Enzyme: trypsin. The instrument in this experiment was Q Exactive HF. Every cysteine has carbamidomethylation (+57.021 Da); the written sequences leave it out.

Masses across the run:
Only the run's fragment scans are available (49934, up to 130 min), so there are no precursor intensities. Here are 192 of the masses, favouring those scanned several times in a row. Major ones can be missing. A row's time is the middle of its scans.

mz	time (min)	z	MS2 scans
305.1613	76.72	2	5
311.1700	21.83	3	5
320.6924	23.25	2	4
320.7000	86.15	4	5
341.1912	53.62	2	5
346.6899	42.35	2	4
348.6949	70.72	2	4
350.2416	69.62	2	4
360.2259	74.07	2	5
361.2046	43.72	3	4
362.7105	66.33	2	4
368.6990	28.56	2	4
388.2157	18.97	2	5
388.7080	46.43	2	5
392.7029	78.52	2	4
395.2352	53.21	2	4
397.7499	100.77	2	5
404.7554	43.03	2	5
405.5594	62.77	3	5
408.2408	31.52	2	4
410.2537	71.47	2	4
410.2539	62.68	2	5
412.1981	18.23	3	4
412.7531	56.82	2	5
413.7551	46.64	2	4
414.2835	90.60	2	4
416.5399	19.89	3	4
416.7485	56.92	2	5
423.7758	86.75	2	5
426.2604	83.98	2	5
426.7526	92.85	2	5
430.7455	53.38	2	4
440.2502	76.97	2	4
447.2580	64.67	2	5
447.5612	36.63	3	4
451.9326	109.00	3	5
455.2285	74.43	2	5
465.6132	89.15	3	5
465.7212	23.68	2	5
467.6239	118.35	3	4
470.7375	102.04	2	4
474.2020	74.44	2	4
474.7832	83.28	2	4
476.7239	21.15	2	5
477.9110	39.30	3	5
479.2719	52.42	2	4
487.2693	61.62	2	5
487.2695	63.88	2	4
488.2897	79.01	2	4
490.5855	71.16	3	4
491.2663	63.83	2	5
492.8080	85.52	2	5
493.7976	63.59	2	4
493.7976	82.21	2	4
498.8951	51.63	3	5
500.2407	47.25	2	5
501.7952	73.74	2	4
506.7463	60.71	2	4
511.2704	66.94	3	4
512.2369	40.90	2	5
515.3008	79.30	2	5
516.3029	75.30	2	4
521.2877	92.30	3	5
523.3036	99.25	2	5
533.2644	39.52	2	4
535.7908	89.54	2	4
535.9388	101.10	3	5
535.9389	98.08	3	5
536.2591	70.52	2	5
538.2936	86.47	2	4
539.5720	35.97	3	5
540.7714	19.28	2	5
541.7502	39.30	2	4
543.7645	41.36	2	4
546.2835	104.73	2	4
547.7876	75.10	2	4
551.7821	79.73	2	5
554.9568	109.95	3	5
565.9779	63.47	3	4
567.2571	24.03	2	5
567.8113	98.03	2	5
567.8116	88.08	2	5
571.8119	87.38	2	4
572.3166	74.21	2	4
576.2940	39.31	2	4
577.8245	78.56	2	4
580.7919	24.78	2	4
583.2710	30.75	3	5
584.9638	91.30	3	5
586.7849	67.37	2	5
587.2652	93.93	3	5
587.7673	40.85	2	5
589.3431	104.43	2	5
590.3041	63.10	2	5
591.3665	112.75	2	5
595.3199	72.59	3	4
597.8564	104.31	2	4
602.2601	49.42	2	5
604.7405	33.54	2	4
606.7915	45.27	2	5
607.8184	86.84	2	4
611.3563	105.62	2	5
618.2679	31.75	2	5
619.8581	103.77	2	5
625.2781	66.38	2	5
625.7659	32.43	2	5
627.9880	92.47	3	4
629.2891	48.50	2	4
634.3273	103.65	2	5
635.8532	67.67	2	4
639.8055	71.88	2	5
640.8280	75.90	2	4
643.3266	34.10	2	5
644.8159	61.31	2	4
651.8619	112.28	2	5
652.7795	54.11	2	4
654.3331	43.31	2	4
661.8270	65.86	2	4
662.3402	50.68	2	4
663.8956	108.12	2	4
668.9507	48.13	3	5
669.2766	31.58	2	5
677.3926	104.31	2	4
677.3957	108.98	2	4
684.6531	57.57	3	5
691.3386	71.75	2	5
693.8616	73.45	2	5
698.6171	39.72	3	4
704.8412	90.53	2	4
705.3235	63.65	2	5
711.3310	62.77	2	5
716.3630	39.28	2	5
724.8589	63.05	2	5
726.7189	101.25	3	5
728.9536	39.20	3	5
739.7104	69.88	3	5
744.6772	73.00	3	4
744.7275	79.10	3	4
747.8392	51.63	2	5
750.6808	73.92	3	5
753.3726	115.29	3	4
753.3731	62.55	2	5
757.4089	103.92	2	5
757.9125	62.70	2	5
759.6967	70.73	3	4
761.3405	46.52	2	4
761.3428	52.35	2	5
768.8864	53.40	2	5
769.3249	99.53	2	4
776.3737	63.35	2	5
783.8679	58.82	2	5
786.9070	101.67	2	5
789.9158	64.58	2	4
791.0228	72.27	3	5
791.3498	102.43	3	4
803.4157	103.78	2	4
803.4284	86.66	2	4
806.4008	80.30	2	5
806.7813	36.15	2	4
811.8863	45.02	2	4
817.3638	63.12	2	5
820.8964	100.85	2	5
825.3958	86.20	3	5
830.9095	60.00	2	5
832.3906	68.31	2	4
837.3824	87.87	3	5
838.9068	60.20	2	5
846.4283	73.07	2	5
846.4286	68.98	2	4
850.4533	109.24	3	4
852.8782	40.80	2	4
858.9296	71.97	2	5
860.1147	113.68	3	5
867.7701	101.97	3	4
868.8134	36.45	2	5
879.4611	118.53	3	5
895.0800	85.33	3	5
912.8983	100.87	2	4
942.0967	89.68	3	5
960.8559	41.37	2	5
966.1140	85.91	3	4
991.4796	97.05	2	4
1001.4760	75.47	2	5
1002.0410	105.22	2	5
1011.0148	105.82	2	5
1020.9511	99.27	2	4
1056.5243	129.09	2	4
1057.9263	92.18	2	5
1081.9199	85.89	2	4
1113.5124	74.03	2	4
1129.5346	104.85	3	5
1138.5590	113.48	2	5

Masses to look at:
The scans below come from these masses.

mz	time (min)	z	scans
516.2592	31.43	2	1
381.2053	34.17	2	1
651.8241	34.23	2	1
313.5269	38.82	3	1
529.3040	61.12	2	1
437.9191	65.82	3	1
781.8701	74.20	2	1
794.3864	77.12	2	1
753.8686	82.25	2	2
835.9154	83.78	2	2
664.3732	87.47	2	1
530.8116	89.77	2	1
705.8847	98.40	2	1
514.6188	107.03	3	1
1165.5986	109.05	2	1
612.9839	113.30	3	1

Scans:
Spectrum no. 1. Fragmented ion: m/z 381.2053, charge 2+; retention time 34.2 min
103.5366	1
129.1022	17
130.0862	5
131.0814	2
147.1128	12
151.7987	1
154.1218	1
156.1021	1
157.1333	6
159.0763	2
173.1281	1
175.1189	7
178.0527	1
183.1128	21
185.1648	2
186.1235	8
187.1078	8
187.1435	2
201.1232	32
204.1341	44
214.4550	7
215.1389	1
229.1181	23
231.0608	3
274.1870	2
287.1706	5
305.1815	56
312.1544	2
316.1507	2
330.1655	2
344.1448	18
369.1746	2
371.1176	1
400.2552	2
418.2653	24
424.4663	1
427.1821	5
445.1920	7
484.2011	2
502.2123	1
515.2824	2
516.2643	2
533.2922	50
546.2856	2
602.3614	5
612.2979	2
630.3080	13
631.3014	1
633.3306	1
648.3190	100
Likeliest peptide: LDDLTGK 99%
Identified fragments: 129.1022 is y1-H2O, 130.0862 is y1-NH3, 131.0814 is TG-CO internal, 147.1128 is y1, 159.0763 is TG internal, 186.1235 is y2-H2O, 187.1078 is y2-NH3, 187.1435 is LT-CO internal, 201.1232 is a2, 204.1341 is y2, 215.1389 is LT internal, 229.1181 is b2, 231.0608 is DD internal, 287.1706 is y3-H2O, 305.1815 is y3, 312.1544 is DLT-H2O internal, 316.1507 is a3, 330.1655 is DLT internal, 344.1448 is b3, 400.2552 is y4-H2O, 418.2653 is y4, 445.1920 is DDLT internal, 515.2824 is y5-H2O, 516.2643 is y5-NH3, 533.2922 is y5, 630.3080 is y6-H2O, 648.3190 is y6

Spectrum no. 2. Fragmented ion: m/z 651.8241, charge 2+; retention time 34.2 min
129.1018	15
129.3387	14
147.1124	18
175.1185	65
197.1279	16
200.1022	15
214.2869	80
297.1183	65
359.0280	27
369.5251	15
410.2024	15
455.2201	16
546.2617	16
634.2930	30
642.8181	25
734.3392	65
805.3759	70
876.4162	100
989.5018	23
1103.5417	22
Likeliest peptide: QANLAASTGEANR 99%
Identified fragments: 175.1185 is y1, 200.1022 is b2, 297.1183 is b3-NH3, 410.2024 is b4-NH3, 546.2617 is y5, 642.8181 is p-H2O++, 734.3392 is y7, 805.3759 is y8, 876.4162 is y9, 989.5018 is y10, 1103.5417 is y11

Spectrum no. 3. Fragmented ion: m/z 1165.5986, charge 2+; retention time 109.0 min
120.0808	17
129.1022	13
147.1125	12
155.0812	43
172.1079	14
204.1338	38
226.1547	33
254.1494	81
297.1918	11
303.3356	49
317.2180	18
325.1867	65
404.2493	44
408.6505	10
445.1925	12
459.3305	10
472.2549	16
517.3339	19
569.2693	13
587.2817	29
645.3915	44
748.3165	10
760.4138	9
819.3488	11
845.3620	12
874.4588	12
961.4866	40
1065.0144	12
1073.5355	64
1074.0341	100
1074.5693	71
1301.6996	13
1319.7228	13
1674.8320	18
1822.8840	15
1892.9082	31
Likeliest peptide: ALPGVAFDEENILSNDGALSLGK 99%
Identified fragments: 120.0808 is Imm-F, 129.1022 is y1-H2O, 147.1125 is y1, 155.0812 is PG internal, 204.1338 is y2, 254.1494 is PGV internal, 317.2180 is y3, 325.1867 is PGVA internal, 404.2493 is y4, 472.2549 is PGVAF internal, 517.3339 is y5, 587.2817 is PGVAFD internal, 645.3915 is y7, 760.4138 is y8, 874.4588 is y9, 961.4866 is y10, 1065.0144 is y21-NH3++, 1073.5355 is y21++, 1074.0341 is y21++ isotope, 1074.5693 is y11, 1301.6996 is y13, 1674.8320 is y16, 1892.9082 is y18

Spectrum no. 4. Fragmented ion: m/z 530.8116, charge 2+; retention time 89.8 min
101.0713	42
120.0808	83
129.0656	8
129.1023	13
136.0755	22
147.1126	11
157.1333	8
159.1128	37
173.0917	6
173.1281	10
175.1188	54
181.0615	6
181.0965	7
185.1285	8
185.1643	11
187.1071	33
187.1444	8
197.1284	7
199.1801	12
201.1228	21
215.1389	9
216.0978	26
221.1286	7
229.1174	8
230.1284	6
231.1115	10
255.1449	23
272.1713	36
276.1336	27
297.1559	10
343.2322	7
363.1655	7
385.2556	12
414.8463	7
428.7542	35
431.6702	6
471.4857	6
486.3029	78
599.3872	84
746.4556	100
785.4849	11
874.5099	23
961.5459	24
Likeliest peptide: VSQFLTLPR 99%
Identified fragments: 101.0713 is Imm-Q, 120.0808 is Imm-F, 159.1128 is a2, 175.1188 is y1, 187.1071 is b2, 187.1444 is LT-CO internal, 197.1284 is LT-H2O internal, 215.1389 is LT internal, 216.0978 is SQ internal, 255.1449 is y2-NH3, 272.1713 is y2, 276.1336 is QF internal, 297.1559 is b3-H2O, 363.1655 is SQF internal, 385.2556 is y3, 428.7542 is y7-H2O++, 486.3029 is y4, 599.3872 is y5, 746.4556 is y6, 874.5099 is y7, 961.5459 is y8

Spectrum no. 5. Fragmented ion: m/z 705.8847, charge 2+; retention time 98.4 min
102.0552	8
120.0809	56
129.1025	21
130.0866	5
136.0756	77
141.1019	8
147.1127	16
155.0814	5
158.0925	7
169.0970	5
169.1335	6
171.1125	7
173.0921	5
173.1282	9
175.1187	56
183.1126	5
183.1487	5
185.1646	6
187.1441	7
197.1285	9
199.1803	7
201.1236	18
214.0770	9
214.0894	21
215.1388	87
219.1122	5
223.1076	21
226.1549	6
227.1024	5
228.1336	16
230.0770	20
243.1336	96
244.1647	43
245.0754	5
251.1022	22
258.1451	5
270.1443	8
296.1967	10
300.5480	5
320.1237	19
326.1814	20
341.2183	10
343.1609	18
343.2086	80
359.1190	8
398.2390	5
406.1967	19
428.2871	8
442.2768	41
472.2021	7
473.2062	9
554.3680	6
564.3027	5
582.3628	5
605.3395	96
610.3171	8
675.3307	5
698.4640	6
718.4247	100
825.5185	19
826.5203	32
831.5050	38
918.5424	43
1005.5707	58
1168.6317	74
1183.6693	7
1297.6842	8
Likeliest peptide: LEYSSLLYVPAR 99%
Identified fragments: 102.0552 is Imm-E, 136.0756 is Imm-Y, 141.1019 is PA-CO internal, 158.0925 is y1-NH3, 169.0970 is PA internal, 169.1335 is VP-CO internal, 173.1282 is SL-CO internal, 175.1187 is y1, 183.1126 is SL-H2O internal, 197.1285 is VP internal, 201.1236 is SL internal, 215.1388 is a2, 223.1076 is YS-CO internal, 243.1336 is b2, 251.1022 is YS internal, 326.1814 is y3-NH3, 343.2086 is y3, 406.1967 is b3, 442.2768 is y4, 605.3395 is y5, 675.3307 is b6-H2O, 718.4247 is y6, 831.5050 is y7, 918.5424 is y8, 1005.5707 is y9, 1168.6317 is y10, 1297.6842 is y11

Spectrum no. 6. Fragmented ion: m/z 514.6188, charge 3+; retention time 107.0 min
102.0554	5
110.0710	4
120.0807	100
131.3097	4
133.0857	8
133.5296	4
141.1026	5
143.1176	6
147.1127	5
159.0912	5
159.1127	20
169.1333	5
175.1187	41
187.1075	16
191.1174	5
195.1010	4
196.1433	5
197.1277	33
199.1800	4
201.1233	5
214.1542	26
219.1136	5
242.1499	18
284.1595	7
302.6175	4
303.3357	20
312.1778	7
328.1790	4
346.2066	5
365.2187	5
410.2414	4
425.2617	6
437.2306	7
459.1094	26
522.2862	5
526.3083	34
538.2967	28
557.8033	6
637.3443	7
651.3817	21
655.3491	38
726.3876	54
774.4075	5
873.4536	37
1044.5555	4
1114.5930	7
Likeliest peptide: QLSVAGLFAETIHR 99%
Identified fragments: 102.0554 is Imm-E, 110.0710 is Imm-H, 120.0807 is Imm-F, 159.1127 is SV-CO internal, 175.1187 is y1, 187.1075 is SV internal, 191.1174 is FA-CO internal, 201.1233 is LS internal, 214.1542 is a2, 219.1136 is FA internal, 242.1499 is b2, 312.1778 is y2, 328.1790 is y5++, 410.2414 is b4-H2O, 425.2617 is y3, 437.2306 is y7++, 522.2862 is y9++, 526.3083 is y4, 538.2967 is b6-H2O, 557.8033 is y10++, 637.3443 is y5-H2O, 651.3817 is b7-H2O, 655.3491 is y5, 726.3876 is y6, 873.4536 is y7, 1114.5930 is y10

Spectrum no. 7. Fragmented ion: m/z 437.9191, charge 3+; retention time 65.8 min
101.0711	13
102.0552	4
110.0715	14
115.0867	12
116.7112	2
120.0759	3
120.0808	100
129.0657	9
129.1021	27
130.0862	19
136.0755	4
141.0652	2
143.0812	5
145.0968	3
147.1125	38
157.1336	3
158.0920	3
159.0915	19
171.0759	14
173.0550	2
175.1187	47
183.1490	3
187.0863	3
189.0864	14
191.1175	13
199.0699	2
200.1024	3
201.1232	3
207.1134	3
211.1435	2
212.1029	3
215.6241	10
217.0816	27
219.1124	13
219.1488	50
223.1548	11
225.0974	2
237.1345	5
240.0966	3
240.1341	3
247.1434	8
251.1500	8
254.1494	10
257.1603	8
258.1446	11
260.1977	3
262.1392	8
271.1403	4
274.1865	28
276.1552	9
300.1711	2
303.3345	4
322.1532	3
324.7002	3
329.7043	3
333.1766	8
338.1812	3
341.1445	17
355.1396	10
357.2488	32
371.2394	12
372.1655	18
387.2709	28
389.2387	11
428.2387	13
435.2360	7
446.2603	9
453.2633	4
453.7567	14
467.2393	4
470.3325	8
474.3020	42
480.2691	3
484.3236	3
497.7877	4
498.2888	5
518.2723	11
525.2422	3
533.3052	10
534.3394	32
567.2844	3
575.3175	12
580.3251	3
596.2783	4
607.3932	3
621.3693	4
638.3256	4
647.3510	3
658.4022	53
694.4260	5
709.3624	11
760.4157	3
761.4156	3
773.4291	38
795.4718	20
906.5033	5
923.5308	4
Likeliest peptide: VFAAQTSHLPLK 99%
Identified fragments: 101.0711 is Imm-Q, 110.0715 is Imm-H, 120.0808 is Imm-F, 129.1021 is y1-H2O, 130.0862 is y1-NH3, 147.1125 is y1, 219.1488 is a2, 247.1434 is b2, 260.1977 is y2, 271.1403 is AAQ internal, 300.1711 is b3-H2O, 338.1812 is SHL internal, 357.2488 is y3, 389.2387 is y7-H2O++, 435.2360 is SHLP internal, 453.2633 is y8-H2O++, 453.7567 is y8-NH3++, 470.3325 is y4, 497.7877 is y9++, 518.2723 is b10-NH3++, 533.3052 is y10++, 607.3932 is y5, 694.4260 is y6, 795.4718 is y7, 906.5033 is y8-NH3, 923.5308 is y8

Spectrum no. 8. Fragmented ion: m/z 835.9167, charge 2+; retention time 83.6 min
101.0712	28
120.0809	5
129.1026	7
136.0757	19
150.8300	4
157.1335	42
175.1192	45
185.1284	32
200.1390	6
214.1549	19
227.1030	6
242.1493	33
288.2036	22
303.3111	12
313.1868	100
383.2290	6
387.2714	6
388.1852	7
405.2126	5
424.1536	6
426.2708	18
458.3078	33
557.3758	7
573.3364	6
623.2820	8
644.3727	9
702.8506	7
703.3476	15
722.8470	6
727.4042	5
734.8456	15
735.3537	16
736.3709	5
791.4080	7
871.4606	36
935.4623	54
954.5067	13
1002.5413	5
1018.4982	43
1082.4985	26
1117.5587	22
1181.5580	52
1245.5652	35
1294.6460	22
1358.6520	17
Likeliest peptide: AIQLYM[+15.9949]GSM[+15.9949]ADAVIR 99%
Identified fragments: 101.0712 is Imm-Q, 136.0757 is Imm-Y, 157.1335 is a2, 175.1192 is y1, 185.1284 is b2, 214.1549 is IQ-CO internal, 242.1493 is IQ internal, 288.2036 is y2, 313.1868 is b3, 387.2714 is y3, 405.2126 is QLY internal, 426.2708 is b4, 458.3078 is y4, 573.3364 is y5, 623.2820 is y11++, 644.3727 is y6, 734.8456 is y13-H2O++, 735.3537 is y13-H2O++ isotope, 736.3709 is b6, 791.4080 is y7, 871.4606 is y9-CH4SO, 935.4623 is y9, 1018.4982 is y10-CH4SO, 1082.4985 is y10, 1181.5580 is y11-CH4SO, 1245.5652 is y11, 1294.6460 is y12-CH4SO, 1358.6520 is y12

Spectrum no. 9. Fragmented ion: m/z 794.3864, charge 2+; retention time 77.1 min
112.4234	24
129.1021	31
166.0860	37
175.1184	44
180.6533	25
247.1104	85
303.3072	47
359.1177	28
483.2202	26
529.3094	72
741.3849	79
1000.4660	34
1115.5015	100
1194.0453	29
Likeliest peptide: VM[+15.9949]ILDSGDPN[+0.9840]GPLSR 90%
Identified fragments: 175.1184 is y1, 247.1104 is b2, 529.3094 is y5, 741.3849 is y7, 1000.4660 is y10, 1115.5015 is y11

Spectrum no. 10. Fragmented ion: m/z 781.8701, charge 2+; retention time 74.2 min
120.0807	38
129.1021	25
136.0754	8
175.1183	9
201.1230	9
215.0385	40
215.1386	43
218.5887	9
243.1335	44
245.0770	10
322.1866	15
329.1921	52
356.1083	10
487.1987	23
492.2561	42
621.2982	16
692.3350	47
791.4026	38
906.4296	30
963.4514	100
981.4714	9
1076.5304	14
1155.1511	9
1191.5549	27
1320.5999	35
Likeliest peptide: IEEDLGDVAEYPGR 99%
Identified fragments: 136.0754 is Imm-Y, 175.1183 is y1, 215.1386 is a2, 243.1335 is b2, 245.0770 is ED internal, 329.1921 is y3, 487.1987 is b4, 492.2561 is y4, 621.2982 is y5, 692.3350 is y6, 791.4026 is y7, 906.4296 is y8, 963.4514 is y9, 1076.5304 is y10, 1191.5549 is y11, 1320.5999 is y12

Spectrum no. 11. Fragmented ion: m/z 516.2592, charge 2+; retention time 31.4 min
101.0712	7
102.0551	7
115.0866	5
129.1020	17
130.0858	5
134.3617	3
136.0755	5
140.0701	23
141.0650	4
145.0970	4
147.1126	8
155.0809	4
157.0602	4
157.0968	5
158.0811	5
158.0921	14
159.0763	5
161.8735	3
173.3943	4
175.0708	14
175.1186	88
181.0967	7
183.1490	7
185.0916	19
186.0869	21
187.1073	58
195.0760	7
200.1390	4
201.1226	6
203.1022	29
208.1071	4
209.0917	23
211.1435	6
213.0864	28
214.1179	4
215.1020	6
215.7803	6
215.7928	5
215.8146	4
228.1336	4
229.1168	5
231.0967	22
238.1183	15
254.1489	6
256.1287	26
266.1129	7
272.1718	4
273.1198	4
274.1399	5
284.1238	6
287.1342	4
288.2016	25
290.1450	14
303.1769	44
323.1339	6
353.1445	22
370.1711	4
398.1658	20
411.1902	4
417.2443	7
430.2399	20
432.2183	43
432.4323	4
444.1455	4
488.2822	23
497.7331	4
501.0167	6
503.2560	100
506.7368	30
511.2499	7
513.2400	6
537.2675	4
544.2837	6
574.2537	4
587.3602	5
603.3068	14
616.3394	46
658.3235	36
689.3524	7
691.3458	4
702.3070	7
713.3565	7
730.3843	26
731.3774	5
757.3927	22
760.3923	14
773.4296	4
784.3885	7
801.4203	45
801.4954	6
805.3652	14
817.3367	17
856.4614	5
Likeliest peptide: ETANLAEQR 99%
Identified fragments: 101.0712 is Imm-Q, 102.0551 is a1, 158.0921 is y1-NH3, 175.1186 is y1, 186.0869 is AN internal, 200.1390 is NL-CO internal, 203.1022 is a2, 213.0864 is b2-H2O, 228.1336 is NL internal, 231.0967 is b2, 274.1399 is a3, 284.1238 is b3-H2O, 287.1342 is TAN internal, 303.1769 is y2, 398.1658 is b4-H2O, 432.2183 is y3, 503.2560 is y4, 511.2499 is b5-H2O, 616.3394 is y5, 713.3565 is y6-NH3, 730.3843 is y6, 784.3885 is y7-NH3, 801.4203 is y7

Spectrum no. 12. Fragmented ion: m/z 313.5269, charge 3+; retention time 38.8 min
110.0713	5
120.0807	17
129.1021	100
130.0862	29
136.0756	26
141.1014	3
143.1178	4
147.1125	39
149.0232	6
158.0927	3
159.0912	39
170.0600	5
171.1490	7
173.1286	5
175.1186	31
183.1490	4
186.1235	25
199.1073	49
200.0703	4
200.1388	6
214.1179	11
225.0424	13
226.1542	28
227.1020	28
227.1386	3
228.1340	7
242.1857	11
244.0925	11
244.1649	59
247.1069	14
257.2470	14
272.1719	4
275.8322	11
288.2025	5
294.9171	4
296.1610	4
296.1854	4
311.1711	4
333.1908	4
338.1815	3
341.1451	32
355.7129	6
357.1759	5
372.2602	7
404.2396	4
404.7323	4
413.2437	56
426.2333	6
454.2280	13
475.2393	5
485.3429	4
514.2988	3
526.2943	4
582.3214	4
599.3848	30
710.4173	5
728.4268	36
Likeliest peptide: LPENLKPK 99%
Identified fragments: 129.1021 is y1-H2O, 130.0862 is y1-NH3, 147.1125 is y1, 183.1490 is a2, 226.1542 is y2-H2O, 227.1386 is y2-NH3, 244.1649 is y2, 275.8322 is y7+++, 341.1451 is PEN internal, 355.7129 is y6-H2O++, 357.1759 is ENL internal, 372.2602 is y3, 404.2396 is y7-H2O++, 404.7323 is y7-NH3++, 413.2437 is y7++, 426.2333 is a4, 454.2280 is b4, 485.3429 is y4, 582.3214 is PENLK internal, 599.3848 is y5, 710.4173 is y6-H2O, 728.4268 is y6

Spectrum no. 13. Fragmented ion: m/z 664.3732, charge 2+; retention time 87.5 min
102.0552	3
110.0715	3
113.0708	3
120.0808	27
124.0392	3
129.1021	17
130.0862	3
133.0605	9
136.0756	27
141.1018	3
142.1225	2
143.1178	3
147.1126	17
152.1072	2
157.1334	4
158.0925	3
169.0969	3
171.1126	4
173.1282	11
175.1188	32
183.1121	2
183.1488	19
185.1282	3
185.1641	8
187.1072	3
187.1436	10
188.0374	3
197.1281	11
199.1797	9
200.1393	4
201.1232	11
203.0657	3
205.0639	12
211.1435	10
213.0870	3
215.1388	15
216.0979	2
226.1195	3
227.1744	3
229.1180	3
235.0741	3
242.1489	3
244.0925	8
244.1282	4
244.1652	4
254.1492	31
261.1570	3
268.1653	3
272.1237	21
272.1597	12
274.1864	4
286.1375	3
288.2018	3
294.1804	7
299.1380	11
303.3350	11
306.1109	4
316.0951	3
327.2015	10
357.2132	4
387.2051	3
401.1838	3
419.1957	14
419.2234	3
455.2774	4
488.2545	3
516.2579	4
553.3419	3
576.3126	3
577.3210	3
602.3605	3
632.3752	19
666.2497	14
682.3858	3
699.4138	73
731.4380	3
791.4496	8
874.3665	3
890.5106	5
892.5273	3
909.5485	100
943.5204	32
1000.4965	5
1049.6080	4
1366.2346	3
Likeliest peptide: LTGM[+15.9949]PIPLNSLR 99%
Identified fragments: 158.0925 is y1-NH3, 173.1282 is SL-CO internal, 175.1188 is y1, 183.1121 is SL-H2O internal, 183.1488 is PI-CO internal, 187.1436 is a2, 197.1281 is b2-H2O, 201.1232 is SL internal, 205.0639 is GM[+15.9949] internal, 211.1435 is PI internal, 215.1388 is b2, 244.1652 is a3, 254.1492 is b3-H2O, 272.1597 is b3, 288.2018 is y2, 306.1109 is TGM[+15.9949] internal, 401.1838 is b4-H2O, 419.1957 is b4, 455.2774 is y8++, 602.3605 is y5, 632.3752 is p-CH4SO++, 682.3858 is y6-NH3, 699.4138 is y6, 892.5273 is y8-NH3, 909.5485 is y8, 1049.6080 is y10-CH4SO

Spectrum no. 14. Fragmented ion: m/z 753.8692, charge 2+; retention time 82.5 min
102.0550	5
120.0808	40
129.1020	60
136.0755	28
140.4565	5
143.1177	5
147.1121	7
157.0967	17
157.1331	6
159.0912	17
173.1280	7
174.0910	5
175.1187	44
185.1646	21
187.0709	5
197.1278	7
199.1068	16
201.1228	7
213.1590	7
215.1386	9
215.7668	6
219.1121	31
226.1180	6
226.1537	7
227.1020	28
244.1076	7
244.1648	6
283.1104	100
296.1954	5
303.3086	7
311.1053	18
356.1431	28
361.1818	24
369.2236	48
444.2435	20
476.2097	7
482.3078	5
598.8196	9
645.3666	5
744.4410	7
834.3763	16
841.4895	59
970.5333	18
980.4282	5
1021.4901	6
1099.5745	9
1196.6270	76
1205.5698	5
Likeliest peptide: M[+15.9949]YPEEPVYLPPR 99%
Identified fragments: 102.0550 is Imm-E, 136.0755 is Imm-Y, 175.1187 is y1, 197.1278 is PV internal, 199.1068 is PE-CO internal, 227.1020 is PE internal, 283.1104 is a2, 311.1053 is b2, 356.1431 is PEE internal, 369.2236 is y3, 482.3078 is y4, 598.8196 is y10++, 645.3666 is y5, 744.4410 is y6, 841.4895 is y7, 970.5333 is y8, 1099.5745 is y9, 1196.6270 is y10

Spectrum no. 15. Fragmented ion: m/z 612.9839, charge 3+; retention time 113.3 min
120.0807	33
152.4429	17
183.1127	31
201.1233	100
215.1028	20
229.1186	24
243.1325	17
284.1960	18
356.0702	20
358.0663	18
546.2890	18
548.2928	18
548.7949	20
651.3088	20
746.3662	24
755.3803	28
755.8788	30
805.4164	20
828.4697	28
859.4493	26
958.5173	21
Likeliest peptide: EVVDAVEHVIAELNDGK 90%
Identified fragments: 201.1233 is a2, 215.1028 is VD internal, 229.1186 is b2, 243.1325 is EL internal, 284.1960 is VIA internal, 546.2890 is y5, 548.2928 is y10++, 548.7949 is y10++ isotope, 746.3662 is y7, 755.3803 is y14++, 755.8788 is y14++ isotope, 859.4493 is y8, 958.5173 is y9

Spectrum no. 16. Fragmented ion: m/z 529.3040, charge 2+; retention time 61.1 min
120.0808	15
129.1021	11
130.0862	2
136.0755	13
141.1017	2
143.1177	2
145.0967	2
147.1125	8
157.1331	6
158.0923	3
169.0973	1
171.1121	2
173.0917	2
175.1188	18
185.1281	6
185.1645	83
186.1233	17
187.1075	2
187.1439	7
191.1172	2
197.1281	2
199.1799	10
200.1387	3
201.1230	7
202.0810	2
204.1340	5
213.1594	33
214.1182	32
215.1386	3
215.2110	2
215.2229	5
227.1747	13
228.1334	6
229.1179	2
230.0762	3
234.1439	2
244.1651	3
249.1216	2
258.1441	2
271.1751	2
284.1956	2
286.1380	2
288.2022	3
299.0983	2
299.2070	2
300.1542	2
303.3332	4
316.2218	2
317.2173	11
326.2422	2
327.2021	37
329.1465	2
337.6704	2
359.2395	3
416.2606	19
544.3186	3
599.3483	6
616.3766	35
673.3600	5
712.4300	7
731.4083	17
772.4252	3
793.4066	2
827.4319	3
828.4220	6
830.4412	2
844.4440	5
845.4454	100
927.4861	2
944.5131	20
Likeliest peptide: IVNDSIGALR 99%
Identified fragments: 143.1177 is IG-CO internal, 157.1331 is AL-CO internal, 158.0923 is y1-NH3, 171.1121 is IG internal, 175.1188 is y1, 185.1281 is AL internal, 185.1645 is a2, 186.1233 is VN-CO internal, 201.1230 is SI internal, 202.0810 is ND-CO internal, 213.1594 is b2, 214.1182 is VN internal, 230.0762 is ND internal, 258.1441 is SIG internal, 271.1751 is y2-NH3, 288.2022 is y2, 299.2070 is a3, 327.2021 is b3, 329.1465 is VND internal, 359.2395 is y3, 416.2606 is y4, 599.3483 is y6-NH3, 616.3766 is y6, 731.4083 is y7, 827.4319 is y8-H2O, 828.4220 is y8-NH3, 845.4454 is y8, 927.4861 is y9-NH3, 944.5131 is y9

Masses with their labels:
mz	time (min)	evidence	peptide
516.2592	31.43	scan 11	ETANLAEQR
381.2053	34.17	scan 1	LDDLTGK
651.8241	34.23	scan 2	QANLAASTGEANR
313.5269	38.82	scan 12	LPENLKPK
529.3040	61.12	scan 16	IVNDSIGALR
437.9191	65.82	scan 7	VFAAQTSHLPLK
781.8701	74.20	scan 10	IEEDLGDVAEYPGR
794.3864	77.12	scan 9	VM[+15.9949]ILDSGDPN[+0.9840]GPLSR
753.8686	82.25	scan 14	M[+15.9949]YPEEPVYLPPR
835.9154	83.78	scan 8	AIQLYM[+15.9949]GSM[+15.9949]ADAVIR
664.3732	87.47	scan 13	LTGM[+15.9949]PIPLNSLR
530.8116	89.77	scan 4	VSQFLTLPR
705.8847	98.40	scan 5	LEYSSLLYVPAR
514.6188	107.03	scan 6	QLSVAGLFAETIHR
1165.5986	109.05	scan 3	ALPGVAFDEENILSNDGALSLGK
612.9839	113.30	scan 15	EVVDAVEHVIAELNDGK